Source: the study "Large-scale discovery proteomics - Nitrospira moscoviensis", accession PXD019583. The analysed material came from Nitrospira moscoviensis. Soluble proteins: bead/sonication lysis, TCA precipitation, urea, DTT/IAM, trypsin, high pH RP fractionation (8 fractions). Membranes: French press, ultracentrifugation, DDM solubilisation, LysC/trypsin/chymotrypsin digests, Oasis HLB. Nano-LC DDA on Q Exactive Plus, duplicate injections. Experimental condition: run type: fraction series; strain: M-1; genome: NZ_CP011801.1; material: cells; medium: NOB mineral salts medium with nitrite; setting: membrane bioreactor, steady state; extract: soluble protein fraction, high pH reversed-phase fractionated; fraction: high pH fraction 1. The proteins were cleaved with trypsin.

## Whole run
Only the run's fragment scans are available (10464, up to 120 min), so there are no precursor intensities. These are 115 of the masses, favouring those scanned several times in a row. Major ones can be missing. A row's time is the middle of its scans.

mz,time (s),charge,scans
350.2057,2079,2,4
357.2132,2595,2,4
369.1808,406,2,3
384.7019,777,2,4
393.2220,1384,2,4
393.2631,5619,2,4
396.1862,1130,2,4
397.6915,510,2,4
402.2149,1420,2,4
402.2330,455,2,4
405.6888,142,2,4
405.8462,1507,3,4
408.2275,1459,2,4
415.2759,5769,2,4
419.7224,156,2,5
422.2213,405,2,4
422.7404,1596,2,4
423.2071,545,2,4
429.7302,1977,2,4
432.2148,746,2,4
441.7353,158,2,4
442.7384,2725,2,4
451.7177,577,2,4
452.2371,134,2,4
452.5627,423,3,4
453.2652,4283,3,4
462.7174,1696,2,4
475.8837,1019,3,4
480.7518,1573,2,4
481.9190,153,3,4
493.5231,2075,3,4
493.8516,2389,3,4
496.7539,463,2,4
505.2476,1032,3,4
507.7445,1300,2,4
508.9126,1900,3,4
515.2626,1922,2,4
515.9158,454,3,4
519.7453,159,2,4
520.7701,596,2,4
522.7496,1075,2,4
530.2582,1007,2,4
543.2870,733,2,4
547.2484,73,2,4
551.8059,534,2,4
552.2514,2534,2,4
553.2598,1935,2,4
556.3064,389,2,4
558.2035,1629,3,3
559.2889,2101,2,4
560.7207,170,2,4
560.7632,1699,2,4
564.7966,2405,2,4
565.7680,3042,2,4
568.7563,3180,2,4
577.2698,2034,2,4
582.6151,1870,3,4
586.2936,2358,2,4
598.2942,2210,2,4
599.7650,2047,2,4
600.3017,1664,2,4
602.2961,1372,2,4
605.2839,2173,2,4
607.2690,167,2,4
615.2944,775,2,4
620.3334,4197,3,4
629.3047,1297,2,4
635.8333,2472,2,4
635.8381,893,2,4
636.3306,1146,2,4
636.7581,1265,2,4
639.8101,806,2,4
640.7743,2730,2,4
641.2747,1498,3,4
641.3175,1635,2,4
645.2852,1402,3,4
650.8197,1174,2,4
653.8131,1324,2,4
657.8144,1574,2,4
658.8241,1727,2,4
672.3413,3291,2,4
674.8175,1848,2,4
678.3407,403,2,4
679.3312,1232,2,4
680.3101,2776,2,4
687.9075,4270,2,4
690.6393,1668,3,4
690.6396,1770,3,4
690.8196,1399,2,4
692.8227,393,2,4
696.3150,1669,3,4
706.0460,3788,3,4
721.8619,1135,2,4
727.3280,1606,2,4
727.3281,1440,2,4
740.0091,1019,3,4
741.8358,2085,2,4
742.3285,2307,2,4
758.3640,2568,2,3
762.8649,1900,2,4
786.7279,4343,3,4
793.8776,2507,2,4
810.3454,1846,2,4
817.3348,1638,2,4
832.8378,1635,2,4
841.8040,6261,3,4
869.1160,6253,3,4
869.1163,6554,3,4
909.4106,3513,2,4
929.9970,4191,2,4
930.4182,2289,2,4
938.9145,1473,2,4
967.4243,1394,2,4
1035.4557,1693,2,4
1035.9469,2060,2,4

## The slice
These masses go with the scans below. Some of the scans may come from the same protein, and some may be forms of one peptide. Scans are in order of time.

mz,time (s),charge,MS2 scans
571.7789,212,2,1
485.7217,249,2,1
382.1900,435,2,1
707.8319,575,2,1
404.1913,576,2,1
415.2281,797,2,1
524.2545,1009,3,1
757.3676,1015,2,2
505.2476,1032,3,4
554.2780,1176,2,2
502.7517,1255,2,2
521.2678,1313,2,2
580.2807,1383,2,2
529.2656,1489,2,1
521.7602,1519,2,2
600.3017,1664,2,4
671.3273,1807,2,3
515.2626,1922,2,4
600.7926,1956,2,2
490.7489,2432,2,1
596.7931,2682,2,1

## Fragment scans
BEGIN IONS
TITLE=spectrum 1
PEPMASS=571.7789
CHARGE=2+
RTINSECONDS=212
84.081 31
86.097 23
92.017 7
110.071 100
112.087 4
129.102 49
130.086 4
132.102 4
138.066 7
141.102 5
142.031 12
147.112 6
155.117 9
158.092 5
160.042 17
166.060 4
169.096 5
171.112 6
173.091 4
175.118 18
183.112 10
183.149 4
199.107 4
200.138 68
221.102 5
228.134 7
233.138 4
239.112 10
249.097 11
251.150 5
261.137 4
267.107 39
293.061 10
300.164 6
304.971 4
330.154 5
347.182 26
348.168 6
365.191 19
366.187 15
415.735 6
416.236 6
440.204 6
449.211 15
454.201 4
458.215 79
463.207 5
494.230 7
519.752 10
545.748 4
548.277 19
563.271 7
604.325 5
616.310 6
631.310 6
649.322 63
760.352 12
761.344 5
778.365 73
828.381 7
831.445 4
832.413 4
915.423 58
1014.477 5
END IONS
Assignments:
- 175.118: y1 +R
- 548.277: y6
- 649.322: y7 +T
- 778.365: y8 +E
- 915.423: y9 +H
- 458.215: y9^2
- 228.134: b2 +NI
- 365.191: b3 +H
- 494.230: b4 +E
- 158.092: y1-NH3
- 631.310: y7-H2O
- 760.352: y8-H2O
- 761.344: y8-NH3
- 449.211: y9-H2O^2
- 347.182: b3-H2O
- 348.168: b3-NH3
- 200.138: a2
- 173.091: internal TA
- 239.112: internal HE-CO
- 249.097: internal HE-H2O
- 251.150: internal IH
- 267.107: internal HE
- 86.097: imm(L/I)
- 110.071: imm(H)
- 112.087: imm(R-NH3)
Sequence: NIHETGTAGSR - near certain, 99%

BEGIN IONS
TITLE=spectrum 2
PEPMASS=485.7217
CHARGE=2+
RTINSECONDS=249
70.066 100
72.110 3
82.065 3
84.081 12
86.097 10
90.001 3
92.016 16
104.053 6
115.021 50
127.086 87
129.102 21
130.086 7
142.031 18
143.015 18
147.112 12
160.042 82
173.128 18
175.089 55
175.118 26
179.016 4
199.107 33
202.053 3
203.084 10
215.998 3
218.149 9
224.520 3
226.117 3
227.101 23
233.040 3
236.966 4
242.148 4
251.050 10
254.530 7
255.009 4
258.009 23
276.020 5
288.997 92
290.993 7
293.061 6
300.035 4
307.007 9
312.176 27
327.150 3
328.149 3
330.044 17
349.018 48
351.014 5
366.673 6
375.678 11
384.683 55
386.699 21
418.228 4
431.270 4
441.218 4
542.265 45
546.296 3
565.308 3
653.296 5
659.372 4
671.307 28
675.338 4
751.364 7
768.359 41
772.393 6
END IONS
Assignments:
- 175.118: y1 +R
- 312.176: y2 +H
- 441.218: y3 +E
- 542.265: y4 +T
- 671.307: y5 +E
- 768.359: y6 +P
- 384.683: y6^2
- 203.084: b2 +AM
- 653.296: y5-H2O
- 327.150: y5-H2O^2
- 375.678: y6-H2O^2
- 175.089: a2
- 328.149: internal PET
- 70.066: imm(P)
- 104.053: imm(M)
Sequence: AMPETEHR - near certain, 99%

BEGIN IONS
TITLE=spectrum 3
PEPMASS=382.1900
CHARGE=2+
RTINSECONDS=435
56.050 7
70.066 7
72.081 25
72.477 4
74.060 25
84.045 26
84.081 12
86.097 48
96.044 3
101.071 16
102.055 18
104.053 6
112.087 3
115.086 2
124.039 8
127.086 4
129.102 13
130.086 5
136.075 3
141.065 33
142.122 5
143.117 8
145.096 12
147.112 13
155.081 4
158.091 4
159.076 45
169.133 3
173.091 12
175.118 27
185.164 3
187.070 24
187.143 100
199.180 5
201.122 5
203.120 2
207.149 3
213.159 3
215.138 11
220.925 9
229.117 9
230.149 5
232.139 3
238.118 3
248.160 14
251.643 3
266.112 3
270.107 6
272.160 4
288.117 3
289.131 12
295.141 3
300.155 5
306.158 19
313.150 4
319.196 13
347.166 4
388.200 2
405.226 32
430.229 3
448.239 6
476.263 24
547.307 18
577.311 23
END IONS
Assignments:
- 175.118: y1 +R
- 306.158: y2 +M
- 405.226: y3 +V
- 476.263: y4 +A
- 577.311: y5 +T
- 187.070: b2 +GE
- 288.117: b3 +T
- 158.091: y1-NH3
- 289.131: y2-NH3
- 388.200: y3-NH3
- 270.107: b3-H2O
- 159.076: a2
- 272.160: internal TAV
- 72.081: imm(V)
- 74.060: imm(T)
- 84.045: imm(E-H2O)
- 102.055: imm(E)
- 104.053: imm(M)
- 112.087: imm(R-NH3)
Sequence: GETAVMR - near certain, 98%

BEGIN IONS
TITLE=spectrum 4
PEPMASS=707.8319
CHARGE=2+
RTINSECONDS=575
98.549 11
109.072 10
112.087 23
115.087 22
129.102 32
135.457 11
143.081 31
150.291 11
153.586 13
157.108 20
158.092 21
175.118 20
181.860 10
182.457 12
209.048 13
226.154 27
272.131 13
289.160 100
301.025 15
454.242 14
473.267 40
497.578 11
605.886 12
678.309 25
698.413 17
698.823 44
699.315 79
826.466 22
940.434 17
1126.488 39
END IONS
Assignments:
- 175.118: y1 +R
- 289.160: y3 +GG
- 454.242: b4
- 940.434: b9
- 157.108: y1-H2O
- 158.092: y1-NH3
- 272.131: y3-NH3
- 698.823: precursor-H2O^2
- 699.315: precursor-NH3^2
- 112.087: imm(R-NH3)
Sequence: RPAEASAQEADGGR - likely, 65% / something else - long shot, 35%

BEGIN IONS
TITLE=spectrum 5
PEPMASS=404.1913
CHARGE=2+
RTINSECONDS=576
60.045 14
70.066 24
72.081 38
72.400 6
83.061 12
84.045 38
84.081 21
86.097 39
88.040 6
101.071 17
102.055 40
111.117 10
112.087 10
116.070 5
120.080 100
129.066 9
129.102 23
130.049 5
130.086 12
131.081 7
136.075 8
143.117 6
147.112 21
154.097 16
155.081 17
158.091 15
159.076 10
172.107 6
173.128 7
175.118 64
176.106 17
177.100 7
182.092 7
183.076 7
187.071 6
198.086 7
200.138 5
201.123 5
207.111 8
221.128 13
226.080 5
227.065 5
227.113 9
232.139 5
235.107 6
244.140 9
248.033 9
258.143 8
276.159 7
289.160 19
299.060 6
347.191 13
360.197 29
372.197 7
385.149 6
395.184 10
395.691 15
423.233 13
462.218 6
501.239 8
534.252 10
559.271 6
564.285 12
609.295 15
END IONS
Assignments:
- 175.118: y1 +R
- 232.139: y2 +G
- 289.160: y3 +G
- 360.197: y4 +A
- 564.285: y6 +GF
- 158.091: y1-NH3
- 226.080: b2-H2O
- 227.065: b2-NH3
- 101.071: a1
- 395.184: precursor-H2O^2
- 84.045: imm(Q-NH3)
- 88.040: imm(D)
- 112.087: imm(R-NH3)
- 120.080: imm(F)
Sequence: QDGFAGGR - very likely, 90%

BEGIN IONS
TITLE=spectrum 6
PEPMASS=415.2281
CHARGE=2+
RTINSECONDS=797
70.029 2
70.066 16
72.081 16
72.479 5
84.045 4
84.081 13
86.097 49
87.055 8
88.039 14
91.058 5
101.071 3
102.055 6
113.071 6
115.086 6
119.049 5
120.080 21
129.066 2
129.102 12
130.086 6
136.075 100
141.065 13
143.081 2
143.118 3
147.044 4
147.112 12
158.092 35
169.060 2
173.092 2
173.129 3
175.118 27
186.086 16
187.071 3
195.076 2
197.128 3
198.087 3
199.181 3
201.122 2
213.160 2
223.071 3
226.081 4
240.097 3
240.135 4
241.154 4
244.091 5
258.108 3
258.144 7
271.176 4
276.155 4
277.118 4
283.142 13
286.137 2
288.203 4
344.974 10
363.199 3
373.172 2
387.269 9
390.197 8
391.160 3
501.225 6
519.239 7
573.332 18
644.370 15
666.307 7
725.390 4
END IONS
Assignments:
- 175.118: y1 +R
- 288.203: y2 +I
- 387.269: y3 +V
- 573.332: y5 +GE
- 644.370: y6 +A
- 186.086: b2 +NA
- 271.176: y2-NH3
- 169.060: b2-NH3
- 240.097: b3-NH3
- 87.055: a1
- 158.092: a2
- 258.108: internal AGE
- 286.137: internal GEV
- 72.081: imm(V)
- 84.045: imm(E-H2O)
- 86.097: imm(L/I)
- 102.055: imm(E)
Sequence: NAAGEVIR - near certain, 99%

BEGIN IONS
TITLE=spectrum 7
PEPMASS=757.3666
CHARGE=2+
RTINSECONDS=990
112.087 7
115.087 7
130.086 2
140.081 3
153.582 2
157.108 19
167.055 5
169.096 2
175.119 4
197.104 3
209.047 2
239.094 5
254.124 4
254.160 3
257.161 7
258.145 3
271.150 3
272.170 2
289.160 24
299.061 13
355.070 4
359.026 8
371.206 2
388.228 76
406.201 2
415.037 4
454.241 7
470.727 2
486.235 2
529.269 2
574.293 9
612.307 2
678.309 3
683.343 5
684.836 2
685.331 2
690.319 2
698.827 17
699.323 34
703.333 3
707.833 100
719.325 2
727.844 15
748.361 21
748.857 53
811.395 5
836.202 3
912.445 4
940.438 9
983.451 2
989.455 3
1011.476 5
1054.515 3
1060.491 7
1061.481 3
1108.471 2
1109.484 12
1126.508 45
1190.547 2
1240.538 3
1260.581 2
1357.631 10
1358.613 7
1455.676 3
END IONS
Assignments:
- 388.228: y4
- 574.293: y6 +AD
- 703.333: y7 +E
- 989.455: y10 +SAQ
- 1060.491: y11 +A
- 1260.581: y13 +AE
- 1357.631: y14 +P
- 254.160: b2 +RP
- 454.241: b4 +AE
- 612.307: b6 +AS
- 683.343: b7 +A
- 811.395: b8 +Q
- 406.201: b8^2
- 940.438: b9 +E
- 470.727: b9^2
- 1011.476: b10 +A
- 1126.508: b11 +D
- 1240.538: b13 +GG
- 698.827: b14^2 +R
- 257.161: y2-NH3
- 371.206: y4-NH3
- 486.235: y5-NH3
- 685.331: y7-H2O
- 1109.484: b11-NH3
- 690.319: b14-NH3^2
- 912.445: a9
- 748.361: precursor-H2O^2
- 748.857: precursor-NH3^2
- 169.096: internal PA
- 271.150: internal GGR
- 112.087: imm(R-NH3)
Sequence: RPAEASAQEADGGRV - near certain, 99%

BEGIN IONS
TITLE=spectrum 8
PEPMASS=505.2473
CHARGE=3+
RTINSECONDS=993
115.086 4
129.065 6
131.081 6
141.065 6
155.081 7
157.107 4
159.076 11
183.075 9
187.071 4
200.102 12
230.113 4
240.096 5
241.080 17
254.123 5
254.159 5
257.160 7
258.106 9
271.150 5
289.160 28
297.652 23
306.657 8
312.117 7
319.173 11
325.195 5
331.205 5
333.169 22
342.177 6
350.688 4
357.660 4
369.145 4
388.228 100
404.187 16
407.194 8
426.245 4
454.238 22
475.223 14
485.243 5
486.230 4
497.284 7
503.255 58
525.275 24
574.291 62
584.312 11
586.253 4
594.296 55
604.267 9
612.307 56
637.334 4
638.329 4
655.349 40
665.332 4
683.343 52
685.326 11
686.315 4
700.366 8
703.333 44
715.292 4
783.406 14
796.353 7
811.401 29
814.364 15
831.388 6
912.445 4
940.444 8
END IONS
Same neutral mass as scan 7, in a different charge state and at about the same time. Recurring here: that scan's b4, b6, b7, b8, b9, y4, y6 and y7.
Assignments:
- 331.205: y3 +GRV
- 388.228: y4 +G
- 503.255: y5 +D
- 574.291: y6 +A
- 703.333: y7 +E
- 831.388: y8 +Q
- 254.159: b2 +RP
- 325.195: b3 +A
- 454.238: b4 +E
- 525.275: b5 +A
- 612.307: b6 +S
- 306.657: b6^2
- 683.343: b7 +A
- 342.177: b7^2
- 811.401: b8 +Q
- 940.444: b9 +E
- 257.160: y2-NH3
- 485.243: y5-H2O
- 486.230: y5-NH3
- 685.326: y7-H2O
- 814.364: y8-NH3
- 407.194: y8-H2O^2
- 594.296: b6-H2O
- 297.652: b6-H2O^2
- 665.332: b7-H2O
- 333.169: b7-H2O^2
- 426.245: a4
- 497.284: a5
- 584.312: a6
- 655.349: a7
- 783.406: a8
- 912.445: a9
- 131.081: internal AS-CO
- 141.065: internal AS-H2O
- 159.076: internal AS
- 187.071: internal AD
- 200.102: internal AQ
- 230.113: internal ASA
- 240.096: internal QE-H2O
- 258.106: internal QE
- 271.150: internal GGR
Sequence: RPAEASAQEADGGRV - near certain, 99%

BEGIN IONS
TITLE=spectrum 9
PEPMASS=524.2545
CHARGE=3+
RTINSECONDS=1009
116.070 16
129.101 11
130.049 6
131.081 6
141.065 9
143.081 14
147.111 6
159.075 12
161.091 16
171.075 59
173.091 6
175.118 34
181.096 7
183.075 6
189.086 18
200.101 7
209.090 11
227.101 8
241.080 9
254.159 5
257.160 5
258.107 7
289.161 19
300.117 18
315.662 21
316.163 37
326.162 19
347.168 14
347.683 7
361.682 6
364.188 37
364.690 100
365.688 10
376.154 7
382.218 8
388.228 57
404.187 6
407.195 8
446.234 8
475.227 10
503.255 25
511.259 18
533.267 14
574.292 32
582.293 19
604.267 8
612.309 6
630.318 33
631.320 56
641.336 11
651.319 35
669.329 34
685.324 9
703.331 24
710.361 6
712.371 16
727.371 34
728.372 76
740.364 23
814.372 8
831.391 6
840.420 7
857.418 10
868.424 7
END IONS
Compared with scan 8, this peptide measures about 57.02 Da heavier. The peaks in common include that scan's y4, y5, y6, y7 and y8. Moved by the same mass: scan 8's b3 to 382.218, b4 to 511.259, b5 to 582.293, b6 to 669.329, b7 to 740.364.
Assignments:
- 388.228: y4
- 503.255: y5 +D
- 574.292: y6 +A
- 703.331: y7 +E
- 831.391: y8 +Q
- 382.218: b3 +[Carbamidomethyl]-RPA
- 511.259: b4 +E
- 582.293: b5 +A
- 669.329: b6 +S
- 740.364: b7 +A
- 868.424: b8 +Q
- 257.160: y2-NH3
- 685.324: y7-H2O
- 814.372: y8-NH3
- 407.195: y8-H2O^2
- 651.319: b6-H2O
- 326.162: b6-H2O^2
- 361.682: b7-H2O^2
- 641.336: a6
- 712.371: a7
Sequence: [Carbamidomethyl]-RPAEASAQEADGGRV - likely, 65% / RPAE[Carbamidomethyl]ASAQEADGGRV - long shot, 5% / something else - long shot, 30%
The peaks do not settle the modification site.

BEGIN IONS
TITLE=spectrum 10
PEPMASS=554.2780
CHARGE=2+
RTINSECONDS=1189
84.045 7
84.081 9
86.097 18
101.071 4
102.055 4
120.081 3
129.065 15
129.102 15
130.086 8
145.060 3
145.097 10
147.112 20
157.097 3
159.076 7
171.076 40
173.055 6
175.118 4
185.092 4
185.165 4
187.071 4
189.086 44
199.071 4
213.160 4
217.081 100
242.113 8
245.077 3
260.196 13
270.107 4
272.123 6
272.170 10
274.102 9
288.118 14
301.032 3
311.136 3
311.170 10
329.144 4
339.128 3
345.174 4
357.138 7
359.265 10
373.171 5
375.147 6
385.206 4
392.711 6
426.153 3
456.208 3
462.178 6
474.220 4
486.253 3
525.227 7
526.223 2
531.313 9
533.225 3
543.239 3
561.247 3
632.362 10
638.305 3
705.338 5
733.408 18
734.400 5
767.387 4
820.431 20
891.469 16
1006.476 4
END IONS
Assignments:
- 147.112: y1 +K
- 260.196: y2 +I
- 359.265: y3 +V
- 531.313: y5 +GD
- 632.362: y6 +T
- 733.408: y7 +T
- 820.431: y8 +S
- 891.469: y9 +A
- 217.081: b2 +TD
- 288.118: b3 +A
- 375.147: b4 +S
- 129.102: y1-H2O
- 130.086: y1-NH3
- 199.071: b2-H2O
- 270.107: b3-H2O
- 357.138: b4-H2O
- 189.086: a2
- 145.060: internal GD-CO
- 159.076: internal AS
- 173.055: internal GD
- 185.165: internal VI-CO
- 187.071: internal DA
- 213.160: internal VI
- 272.123: internal GDV
- 274.102: internal DAS
- 373.171: internal TGDV
- 385.206: internal GDVI
- 84.081: imm(K-NH3)
- 86.097: imm(L/I)
Sequence: TDASTTGDVIK - near certain, 99%

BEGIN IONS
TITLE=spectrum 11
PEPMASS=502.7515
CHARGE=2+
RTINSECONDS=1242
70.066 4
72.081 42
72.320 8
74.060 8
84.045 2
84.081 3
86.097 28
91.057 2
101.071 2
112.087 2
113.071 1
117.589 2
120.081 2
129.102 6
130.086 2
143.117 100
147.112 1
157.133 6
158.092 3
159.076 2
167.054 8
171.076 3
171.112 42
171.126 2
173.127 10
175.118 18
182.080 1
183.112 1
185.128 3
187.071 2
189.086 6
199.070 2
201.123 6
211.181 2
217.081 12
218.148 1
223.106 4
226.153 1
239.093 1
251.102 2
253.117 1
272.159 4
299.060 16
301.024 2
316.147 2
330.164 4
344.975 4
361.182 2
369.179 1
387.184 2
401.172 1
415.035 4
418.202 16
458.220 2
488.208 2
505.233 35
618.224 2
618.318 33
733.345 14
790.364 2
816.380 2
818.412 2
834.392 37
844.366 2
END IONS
Assignments:
- 175.118: y1 +R
- 361.182: y3 +GE
- 418.202: y4 +G
- 505.233: y5 +S
- 618.318: y6 +L
- 733.345: y7 +D
- 834.392: y8 +T
- 171.112: b2 +AV
- 272.159: b3 +T
- 387.184: b4 +D
- 158.092: y1-NH3
- 401.172: y4-NH3
- 488.208: y5-NH3
- 816.380: y8-H2O
- 369.179: b4-H2O
- 143.117: a2
- 159.076: internal GE-CO
- 173.127: internal VT-CO
- 183.112: internal VT-H2O
- 187.071: internal GE
- 189.086: internal TD-CO
- 199.070: internal TD-H2O
- 201.123: internal VT
- 217.081: internal TD
- 316.147: internal VTD
- 330.164: internal TDL
- 72.081: imm(V)
- 74.060: imm(T)
- 84.045: imm(E-H2O)
- 86.097: imm(L/I)
- 112.087: imm(R-NH3)
Sequence: AVTDLSGGER - near certain, 99%

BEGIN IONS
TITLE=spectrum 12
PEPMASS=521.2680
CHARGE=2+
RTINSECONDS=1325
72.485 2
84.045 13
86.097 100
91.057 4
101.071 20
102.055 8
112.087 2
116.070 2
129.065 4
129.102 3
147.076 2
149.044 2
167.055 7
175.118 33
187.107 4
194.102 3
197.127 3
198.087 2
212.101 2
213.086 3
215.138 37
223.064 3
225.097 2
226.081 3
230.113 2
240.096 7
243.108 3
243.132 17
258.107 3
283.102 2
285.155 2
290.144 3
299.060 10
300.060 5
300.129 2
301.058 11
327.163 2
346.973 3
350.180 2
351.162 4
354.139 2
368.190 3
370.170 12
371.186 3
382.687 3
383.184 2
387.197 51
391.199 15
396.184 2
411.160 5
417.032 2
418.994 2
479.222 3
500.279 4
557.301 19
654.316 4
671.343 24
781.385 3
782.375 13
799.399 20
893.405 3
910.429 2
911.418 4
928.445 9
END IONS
Assignments:
- 175.118: y1 +R
- 290.144: y2 +D
- 387.197: y3 +P
- 500.279: y4 +L
- 557.301: y5 +G
- 671.343: y6 +N
- 799.399: y7 +Q
- 928.445: y8 +E
- 243.132: b2 +IE
- 371.186: b3 +Q
- 370.170: y3-NH3
- 654.316: y6-NH3
- 781.385: y7-H2O
- 782.375: y7-NH3
- 391.199: y7-H2O^2
- 910.429: y8-H2O
- 911.418: y8-NH3
- 215.138: a2
- 213.086: internal PD
- 230.113: internal EQ-CO
- 240.096: internal EQ-H2O
- 243.108: internal QN
- 258.107: internal EQ
- 285.155: internal NGL
- 300.129: internal QNG
- 84.045: imm(E-H2O)
- 86.097: imm(L/I)
- 101.071: imm(Q)
- 102.055: imm(E)
- 112.087: imm(R-NH3)
Sequence: IEQNGLPDR - near certain, 99%

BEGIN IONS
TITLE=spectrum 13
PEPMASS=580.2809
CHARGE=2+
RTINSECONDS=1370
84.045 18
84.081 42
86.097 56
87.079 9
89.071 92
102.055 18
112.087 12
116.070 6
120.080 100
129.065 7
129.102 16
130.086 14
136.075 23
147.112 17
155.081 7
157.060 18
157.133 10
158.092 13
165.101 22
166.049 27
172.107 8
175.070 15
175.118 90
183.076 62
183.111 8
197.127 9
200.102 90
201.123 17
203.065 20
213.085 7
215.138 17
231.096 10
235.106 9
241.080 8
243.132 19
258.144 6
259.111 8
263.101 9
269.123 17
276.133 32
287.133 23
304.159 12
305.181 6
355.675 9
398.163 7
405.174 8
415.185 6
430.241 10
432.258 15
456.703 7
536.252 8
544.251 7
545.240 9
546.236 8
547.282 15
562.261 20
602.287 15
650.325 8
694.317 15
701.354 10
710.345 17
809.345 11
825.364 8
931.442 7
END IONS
Assignments:
- 116.070: y1 +P
- 430.241: y4 +TGR
- 602.287: y6 +GD
- 701.354: y7 +V
- 931.442: y9 +TE
- 102.055: a1
- 201.123: a2
- 84.045: imm(E-H2O)
- 112.087: imm(R-NH3)
Sequence: EVTEVGDTGRP - very likely, 90%

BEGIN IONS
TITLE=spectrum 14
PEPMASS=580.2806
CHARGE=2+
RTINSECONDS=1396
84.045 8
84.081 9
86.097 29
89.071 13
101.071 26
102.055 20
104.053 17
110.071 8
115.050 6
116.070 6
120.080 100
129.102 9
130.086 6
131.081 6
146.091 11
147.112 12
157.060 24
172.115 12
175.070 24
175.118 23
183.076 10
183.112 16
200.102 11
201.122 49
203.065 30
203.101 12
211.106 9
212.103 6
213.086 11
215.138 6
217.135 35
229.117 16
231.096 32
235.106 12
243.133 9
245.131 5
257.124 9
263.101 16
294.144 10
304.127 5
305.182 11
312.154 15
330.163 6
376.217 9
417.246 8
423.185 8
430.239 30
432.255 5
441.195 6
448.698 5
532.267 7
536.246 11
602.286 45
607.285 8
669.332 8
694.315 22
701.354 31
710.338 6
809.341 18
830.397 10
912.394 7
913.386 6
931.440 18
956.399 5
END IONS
The same precursor as scan 13 and at about the same time. The peaks in common include scan 13's y1, y4, y6, y7 and y9.
Assignments:
- 116.070: y1 +P
- 430.239: y4 +TGR
- 602.286: y6 +GD
- 701.354: y7 +V
- 830.397: y8 +E
- 931.440: y9 +T
- 229.117: b2 +EV
- 330.163: b3 +T
- 211.106: b2-H2O
- 312.154: b3-H2O
- 441.195: b4-H2O
- 102.055: a1
- 201.122: a2
- 84.045: imm(E-H2O)
Sequence: EVTEVGDTGRP - near certain, 99%

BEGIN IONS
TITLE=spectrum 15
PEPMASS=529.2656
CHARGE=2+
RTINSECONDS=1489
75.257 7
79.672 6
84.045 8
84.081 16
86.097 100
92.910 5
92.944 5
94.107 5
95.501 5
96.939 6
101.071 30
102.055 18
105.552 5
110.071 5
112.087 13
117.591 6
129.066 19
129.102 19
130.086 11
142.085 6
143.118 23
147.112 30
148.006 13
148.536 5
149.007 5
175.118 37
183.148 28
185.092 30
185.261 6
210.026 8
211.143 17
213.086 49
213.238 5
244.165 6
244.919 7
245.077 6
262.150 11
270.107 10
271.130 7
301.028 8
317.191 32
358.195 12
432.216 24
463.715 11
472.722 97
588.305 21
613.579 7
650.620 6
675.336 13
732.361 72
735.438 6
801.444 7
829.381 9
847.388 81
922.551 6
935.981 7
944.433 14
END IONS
Assignments:
- 175.118: y1 +R
- 317.191: y3 +AA
- 432.216: y4 +D
- 588.305: y6 +GV
- 675.336: y7 +S
- 732.361: y8 +G
- 847.388: y9 +D
- 944.433: y10 +P
- 472.722: y10^2
- 211.143: b2 +LP
- 829.381: y9-H2O
- 463.715: y10-H2O^2
- 183.148: a2
- 185.092: internal PD-CO
- 213.086: internal PD
- 270.107: internal PDG
- 86.097: imm(L/I)
- 112.087: imm(R-NH3)
Sequence: LPDGSGVDAAR - near certain, 99%

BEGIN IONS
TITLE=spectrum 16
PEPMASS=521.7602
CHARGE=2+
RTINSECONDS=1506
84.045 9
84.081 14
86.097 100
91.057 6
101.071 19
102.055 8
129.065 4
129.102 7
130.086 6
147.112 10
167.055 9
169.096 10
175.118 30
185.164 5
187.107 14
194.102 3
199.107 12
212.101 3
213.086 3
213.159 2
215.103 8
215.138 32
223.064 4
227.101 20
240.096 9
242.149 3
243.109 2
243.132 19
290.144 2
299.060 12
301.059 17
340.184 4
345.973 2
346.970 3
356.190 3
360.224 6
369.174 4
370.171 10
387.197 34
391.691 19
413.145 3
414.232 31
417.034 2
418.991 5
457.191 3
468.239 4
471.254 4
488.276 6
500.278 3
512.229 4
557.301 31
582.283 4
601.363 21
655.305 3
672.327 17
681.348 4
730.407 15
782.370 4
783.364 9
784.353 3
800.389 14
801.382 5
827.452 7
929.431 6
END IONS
Relative to scan 12, the neutral mass is about 0.98 Da heavier. Recurring here: that scan's b2, y1, y2, y3, y4 and y5. Shifted by that mass: that scan's y6 to 672.327, y7 to 800.389, y8 to 929.431.
Assignments:
- 175.118: y1 +R
- 290.144: y2 +D
- 387.197: y3 +P
- 500.278: y4 +L
- 557.301: y5 +G
- 672.327: y6 +N[Deamidated]
- 800.389: y7 +Q
- 929.431: y8 +E
- 243.132: b2 +IE
- 370.171: y3-NH3
- 655.305: y6-NH3
- 782.370: y7-H2O
- 783.364: y7-NH3
- 391.691: y7-H2O^2
- 215.138: a2
- 213.086: internal PD
- 84.045: imm(E-H2O)
- 86.097: imm(L/I)
- 101.071: imm(Q)
- 102.055: imm(E)
Sequence: IEQN[Deamidated]GLPDR - near certain, 99%

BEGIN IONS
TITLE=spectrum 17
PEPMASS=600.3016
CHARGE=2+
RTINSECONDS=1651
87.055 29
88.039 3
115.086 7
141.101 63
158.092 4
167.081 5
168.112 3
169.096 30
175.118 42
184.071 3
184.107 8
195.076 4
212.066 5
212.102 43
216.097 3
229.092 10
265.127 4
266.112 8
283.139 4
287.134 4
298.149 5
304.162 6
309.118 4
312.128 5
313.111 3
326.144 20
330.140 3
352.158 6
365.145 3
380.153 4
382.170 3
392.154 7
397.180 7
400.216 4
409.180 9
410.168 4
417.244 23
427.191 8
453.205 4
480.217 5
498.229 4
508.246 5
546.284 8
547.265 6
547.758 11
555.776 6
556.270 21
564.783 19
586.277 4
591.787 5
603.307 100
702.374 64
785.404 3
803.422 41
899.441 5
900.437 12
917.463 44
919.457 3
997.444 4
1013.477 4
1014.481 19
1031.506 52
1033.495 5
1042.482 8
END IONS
Assignments:
- 175.118: y1 +R
- 304.162: y2 +E
- 417.244: y3 +L
- 546.284: y4 +E
- 603.307: y5 +G
- 702.374: y6 +V
- 803.422: y7 +T
- 917.463: y8 +N
- 1031.506: y9 +N
- 564.783: y10^2 +P
- 169.096: b2 +AP
- 283.139: b3 +N
- 397.180: b4 +N
- 498.229: b5 +T
- 158.092: y1-NH3
- 287.134: y2-NH3
- 400.216: y3-NH3
- 586.277: y5-NH3
- 785.404: y7-H2O
- 900.437: y8-NH3
- 1014.481: y9-NH3
- 555.776: y10-H2O^2
- 556.270: y10-NH3^2
- 265.127: b3-H2O
- 266.112: b3-NH3
- 380.153: b4-NH3
- 480.217: b5-H2O
- 141.101: a2
- 591.787: precursor-NH3^2
- 184.107: internal PN-CO
- 212.102: internal PN
- 216.097: internal NT
- 229.092: internal NN
- 312.128: internal NNT-H2O
- 326.144: internal PNN
- 330.140: internal NNT
- 427.191: internal PNNT
- 87.055: imm(N)
Sequence: APNNTVGELER - near certain, 99%

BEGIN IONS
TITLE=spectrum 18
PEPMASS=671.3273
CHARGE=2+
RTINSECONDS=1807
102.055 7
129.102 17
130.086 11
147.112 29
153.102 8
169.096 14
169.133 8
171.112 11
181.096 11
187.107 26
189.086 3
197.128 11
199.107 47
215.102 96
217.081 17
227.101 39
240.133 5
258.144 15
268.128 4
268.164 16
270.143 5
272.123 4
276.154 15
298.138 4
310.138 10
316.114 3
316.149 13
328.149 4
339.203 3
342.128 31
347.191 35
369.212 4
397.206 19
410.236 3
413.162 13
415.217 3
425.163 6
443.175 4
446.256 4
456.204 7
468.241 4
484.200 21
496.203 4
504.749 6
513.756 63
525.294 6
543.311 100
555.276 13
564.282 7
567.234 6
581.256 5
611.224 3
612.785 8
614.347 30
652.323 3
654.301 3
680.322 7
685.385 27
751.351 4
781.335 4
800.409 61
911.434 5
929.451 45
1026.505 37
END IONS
Assignments:
- 147.112: y1 +K
- 276.154: y2 +E
- 347.191: y3 +A
- 446.256: y4 +V
- 543.311: y5 +P
- 614.347: y6 +A
- 685.385: y7 +A
- 800.409: y8 +D
- 929.451: y9 +E
- 1026.505: y10 +P
- 513.756: y10^2
- 564.282: y11^2 +T
- 215.102: b2 +VD
- 316.149: b3 +T
- 129.102: y1-H2O
- 130.086: y1-NH3
- 258.144: y2-H2O
- 911.434: y9-H2O
- 504.749: y10-H2O^2
- 555.276: y11-H2O^2
- 612.785: y12-H2O^2
- 298.138: b3-H2O
- 781.335: b8-H2O
- 187.107: a2
- 169.096: internal AP
- 169.133: internal PV-CO
- 171.112: internal VA
- 181.096: internal TP-H2O
- 189.086: internal DT-CO
- 197.128: internal PV
- 199.107: internal TP
- 217.081: internal DT
- 227.101: internal PE
- 240.133: internal AAP
- 268.164: internal APV
- 310.138: internal TPE-H2O
- 316.114: internal EDA
- 328.149: internal TPE
- 339.203: internal AAPV
- 342.128: internal PED
- 397.206: internal PVAE
- 413.162: internal PEDA
- 443.175: internal DTPE
- 484.200: internal PEDAA
- 581.256: internal PEDAAP
- 102.055: imm(E)
Sequence: VDTPEDAAPVAEK - near certain, 99%

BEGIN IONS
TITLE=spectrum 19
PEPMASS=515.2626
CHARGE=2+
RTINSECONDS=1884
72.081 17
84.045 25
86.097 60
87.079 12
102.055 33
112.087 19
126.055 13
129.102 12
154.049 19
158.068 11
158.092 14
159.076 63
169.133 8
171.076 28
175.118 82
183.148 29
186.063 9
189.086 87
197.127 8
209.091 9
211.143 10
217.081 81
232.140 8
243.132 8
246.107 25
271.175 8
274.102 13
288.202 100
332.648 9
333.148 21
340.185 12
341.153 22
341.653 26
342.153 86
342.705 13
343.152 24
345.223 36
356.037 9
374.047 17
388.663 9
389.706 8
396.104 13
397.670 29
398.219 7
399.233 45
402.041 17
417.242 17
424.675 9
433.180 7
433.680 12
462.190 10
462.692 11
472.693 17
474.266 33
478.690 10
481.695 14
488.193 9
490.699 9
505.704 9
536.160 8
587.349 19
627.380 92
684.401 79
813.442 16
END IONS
Assignments:
- 175.118: y1 +R
- 288.202: y2 +I
- 417.242: y3 +E
- 474.266: y4 +G
- 587.349: y5 +L
- 684.401: y6 +P
- 342.705: y6^2
- 813.442: y7 +E
- 217.081: b2 +TD
- 158.092: y1-NH3
- 271.175: y2-NH3
- 399.233: y3-H2O
- 398.219: y7-H2O^2
- 189.086: a2
- 183.148: internal PL-CO
- 211.143: internal PL
- 243.132: internal EI
- 340.185: internal EPL
- 84.045: imm(E-H2O)
- 86.097: imm(L/I)
- 102.055: imm(E)
- 112.087: imm(R-NH3)
Sequence: TDEPLGEIR - near certain, 99%

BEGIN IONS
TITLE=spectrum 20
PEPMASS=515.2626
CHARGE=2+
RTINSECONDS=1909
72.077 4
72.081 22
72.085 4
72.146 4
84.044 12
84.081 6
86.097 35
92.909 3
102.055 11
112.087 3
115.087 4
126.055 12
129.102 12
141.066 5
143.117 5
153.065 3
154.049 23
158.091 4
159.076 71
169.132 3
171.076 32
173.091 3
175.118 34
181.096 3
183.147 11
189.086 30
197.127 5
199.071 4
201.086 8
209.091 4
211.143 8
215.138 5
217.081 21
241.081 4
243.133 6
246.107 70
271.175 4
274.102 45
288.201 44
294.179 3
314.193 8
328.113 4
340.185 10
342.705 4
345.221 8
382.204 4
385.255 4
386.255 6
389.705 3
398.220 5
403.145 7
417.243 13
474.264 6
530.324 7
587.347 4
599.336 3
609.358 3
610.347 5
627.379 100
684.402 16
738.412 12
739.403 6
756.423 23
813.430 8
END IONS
Same precursor as scan 19 and at about the same time. Shared peaks include that scan's b2, y1, y2, y3, y4, y5, y6 and y6^2.
Assignments:
- 175.118: y1 +R
- 288.201: y2 +I
- 417.243: y3 +E
- 474.264: y4 +G
- 587.347: y5 +L
- 294.179: y5^2
- 684.402: y6 +P
- 342.705: y6^2
- 217.081: b2 +TD
- 158.091: y1-NH3
- 271.175: y2-NH3
- 398.220: y7-H2O^2
- 199.071: b2-H2O
- 328.113: b3-H2O
- 189.086: a2
- 340.185: internal EPL
- 84.044: imm(E-H2O)
- 86.097: imm(L/I)
- 102.055: imm(E)
- 112.087: imm(R-NH3)
Sequence: TDEPLGEIR - near certain, 99%

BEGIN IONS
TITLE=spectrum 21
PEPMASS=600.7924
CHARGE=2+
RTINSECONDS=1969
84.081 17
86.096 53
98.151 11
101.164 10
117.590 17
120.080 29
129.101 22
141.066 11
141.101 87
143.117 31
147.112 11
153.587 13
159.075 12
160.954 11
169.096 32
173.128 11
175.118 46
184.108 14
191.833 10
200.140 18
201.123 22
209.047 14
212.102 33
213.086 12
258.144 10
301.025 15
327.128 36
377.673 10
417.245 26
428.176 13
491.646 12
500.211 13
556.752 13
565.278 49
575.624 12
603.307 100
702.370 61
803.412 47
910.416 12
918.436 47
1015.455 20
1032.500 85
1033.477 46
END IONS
Relative to scan 17, this peptide measures about 0.98 Da heavier. Recurring here: scan 17's b2, y1, y3, y5, y6 and y7. Moved by the same mass, divided by the ion's charge: scan 17's y8 to 918.436, y9 to 1032.500, y10^2 to 565.278.
Assignments:
- 175.118: y1 +R
- 417.245: y3 +LE
- 603.307: y5 +GE
- 702.370: y6 +V
- 803.412: y7 +T
- 918.436: y8 +N[Deamidated]
- 1032.500: y9 +N
- 565.278: y10^2 +P
- 169.096: b2 +AP
- 1015.455: y9-NH3
- 141.101: a2
- 173.128: internal TV-CO
- 184.108: internal PN-CO
- 201.123: internal TV
- 212.102: internal PN
- 258.144: internal TVG
- 327.128: internal PNN[Deamidated]
- 428.176: internal PNN[Deamidated]T
- 86.096: imm(L/I)
Sequence: APNN[Deamidated]TVGELER - very likely, 95%

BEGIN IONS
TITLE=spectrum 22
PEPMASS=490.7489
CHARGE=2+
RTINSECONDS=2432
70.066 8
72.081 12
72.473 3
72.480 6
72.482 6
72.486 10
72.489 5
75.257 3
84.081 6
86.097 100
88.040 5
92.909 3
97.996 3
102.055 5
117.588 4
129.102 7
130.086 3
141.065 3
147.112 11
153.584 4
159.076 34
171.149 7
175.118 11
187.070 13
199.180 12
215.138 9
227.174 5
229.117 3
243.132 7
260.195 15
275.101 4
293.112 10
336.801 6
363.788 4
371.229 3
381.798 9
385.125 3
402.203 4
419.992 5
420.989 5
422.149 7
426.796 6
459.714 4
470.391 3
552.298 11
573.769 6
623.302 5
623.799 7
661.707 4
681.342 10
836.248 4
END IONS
Assignments:
- 147.112: y1 +K
- 260.195: y2 +I
- 552.298: y4 +YE
- 681.342: y5 +E
- 187.070: b2 +DA
- 129.102: y1-H2O
- 130.086: y1-NH3
- 371.229: y3-H2O
- 88.040: a1
- 159.076: a2
- 215.138: internal IE-CO
- 243.132: internal IE
- 275.101: internal EY-H2O
- 293.112: internal EY
- 84.081: imm(K-NH3)
- 86.097: imm(L/I)
- 102.055: imm(E)
Sequence: DAIEYEIK - very likely, 85% / something else - long shot, 15%

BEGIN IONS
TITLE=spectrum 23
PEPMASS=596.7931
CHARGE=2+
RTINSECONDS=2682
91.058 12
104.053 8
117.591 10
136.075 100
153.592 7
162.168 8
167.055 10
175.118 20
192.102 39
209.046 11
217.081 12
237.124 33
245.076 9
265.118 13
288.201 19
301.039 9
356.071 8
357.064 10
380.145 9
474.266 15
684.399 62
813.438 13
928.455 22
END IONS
Against scan 19, the neutral mass is about 163.06 Da heavier. Recurring here: that scan's y1, y2, y4, y6 and y7. Shifted by that mass: that scan's b2 to 380.145 (b3 here).
Assignments:
- 175.118: y1 +R
- 288.201: y2 +I
- 474.266: y4 +GE
- 684.399: y6 +PL
- 813.438: y7 +E
- 928.455: y8 +D
- 265.118: b2 +YT
- 380.145: b3 +D
- 237.124: a2
- 217.081: internal TD
- 245.076: internal DE
- 136.075: imm(Y)
Sequence: YTDEPLGEIR - near certain, 99%

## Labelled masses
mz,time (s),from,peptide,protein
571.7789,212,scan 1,NIHETGTAGSR,gatB
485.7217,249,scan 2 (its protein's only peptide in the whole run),AMPETEHR,Response regulatory domain-containing protein (A0A0K2G9R1) (rests on one peptide)
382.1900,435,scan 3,GETAVMR,gatB
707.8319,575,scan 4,RPAEASAQEADGGR (uncertain),"rpsF, if the peptide is right"
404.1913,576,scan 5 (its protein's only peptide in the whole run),QDGFAGGR,yibK (rests on one peptide)
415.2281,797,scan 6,NAAGEVIR,Lipoprotein (A0A0K2G9A4)
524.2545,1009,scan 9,[Carbamidomethyl]-RPAEASAQEADGGRV (uncertain),"rpsF, if the peptide is right"
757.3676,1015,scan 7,RPAEASAQEADGGRV,rpsF
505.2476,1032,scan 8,RPAEASAQEADGGRV,rpsF
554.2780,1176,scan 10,TDASTTGDVIK,Lipoprotein (A0A0K2G9A4)
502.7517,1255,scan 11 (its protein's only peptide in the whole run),AVTDLSGGER,hmuV (rests on one peptide)
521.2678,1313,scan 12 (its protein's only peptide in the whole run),IEQNGLPDR,"Transcriptional regulator, MarR family (A0A0K2GGW6) (rests on one peptide)"
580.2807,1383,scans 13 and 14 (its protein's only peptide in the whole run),EVTEVGDTGRP,Putative Glyoxalase (A0A0K2GJ78) (rests on one peptide)
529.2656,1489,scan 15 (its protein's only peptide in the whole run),LPDGSGVDAAR,devR (rests on one peptide)
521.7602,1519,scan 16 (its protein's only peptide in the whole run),IEQN[Deamidated]GLPDR,"Transcriptional regulator, MarR family (A0A0K2GGW6) (rests on one peptide)"
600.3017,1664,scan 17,APNNTVGELER,rpsF
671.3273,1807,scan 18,VDTPEDAAPVAEK,kdsB
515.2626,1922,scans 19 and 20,TDEPLGEIR,CopG family transcriptional regulator (A0A0K2GH82)
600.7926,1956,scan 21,APNN[Deamidated]TVGELER,rpsF
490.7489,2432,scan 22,DAIEYEIK,gatB
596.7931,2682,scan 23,YTDEPLGEIR,CopG family transcriptional regulator (A0A0K2GH82)

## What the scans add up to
- Scans 1, 3 and 22: 3 peptides of Aspartyl/glutamyl-tRNA(Asn/Gln) amidotransferase subunit B (gatB, A0A0K2GFU3). These scans cover residues 130-140, 224-231 and 255-261 of its 476 residues.
- Scans 6 and 10: 2 peptides of Lipoprotein (NITMOv2_1120, A0A0K2G9A4). These scans cover residues 67-77 and 89-96 of its 204 residues.
- Scans 7, 8, 17 and 21: 2 peptides of Small ribosomal subunit protein bS6 (rpsF, A0A0K2G8Z5). These scans cover residues 67-77 and 101-115 of its 115 residues. Scans 4 and 9 may belong here too.
- Scans 19, 20 and 23: 2 peptides of CopG family transcriptional regulator (NITMOv2_3938, A0A0K2GH82). These scans cover residues 7-16 of its 93 residues.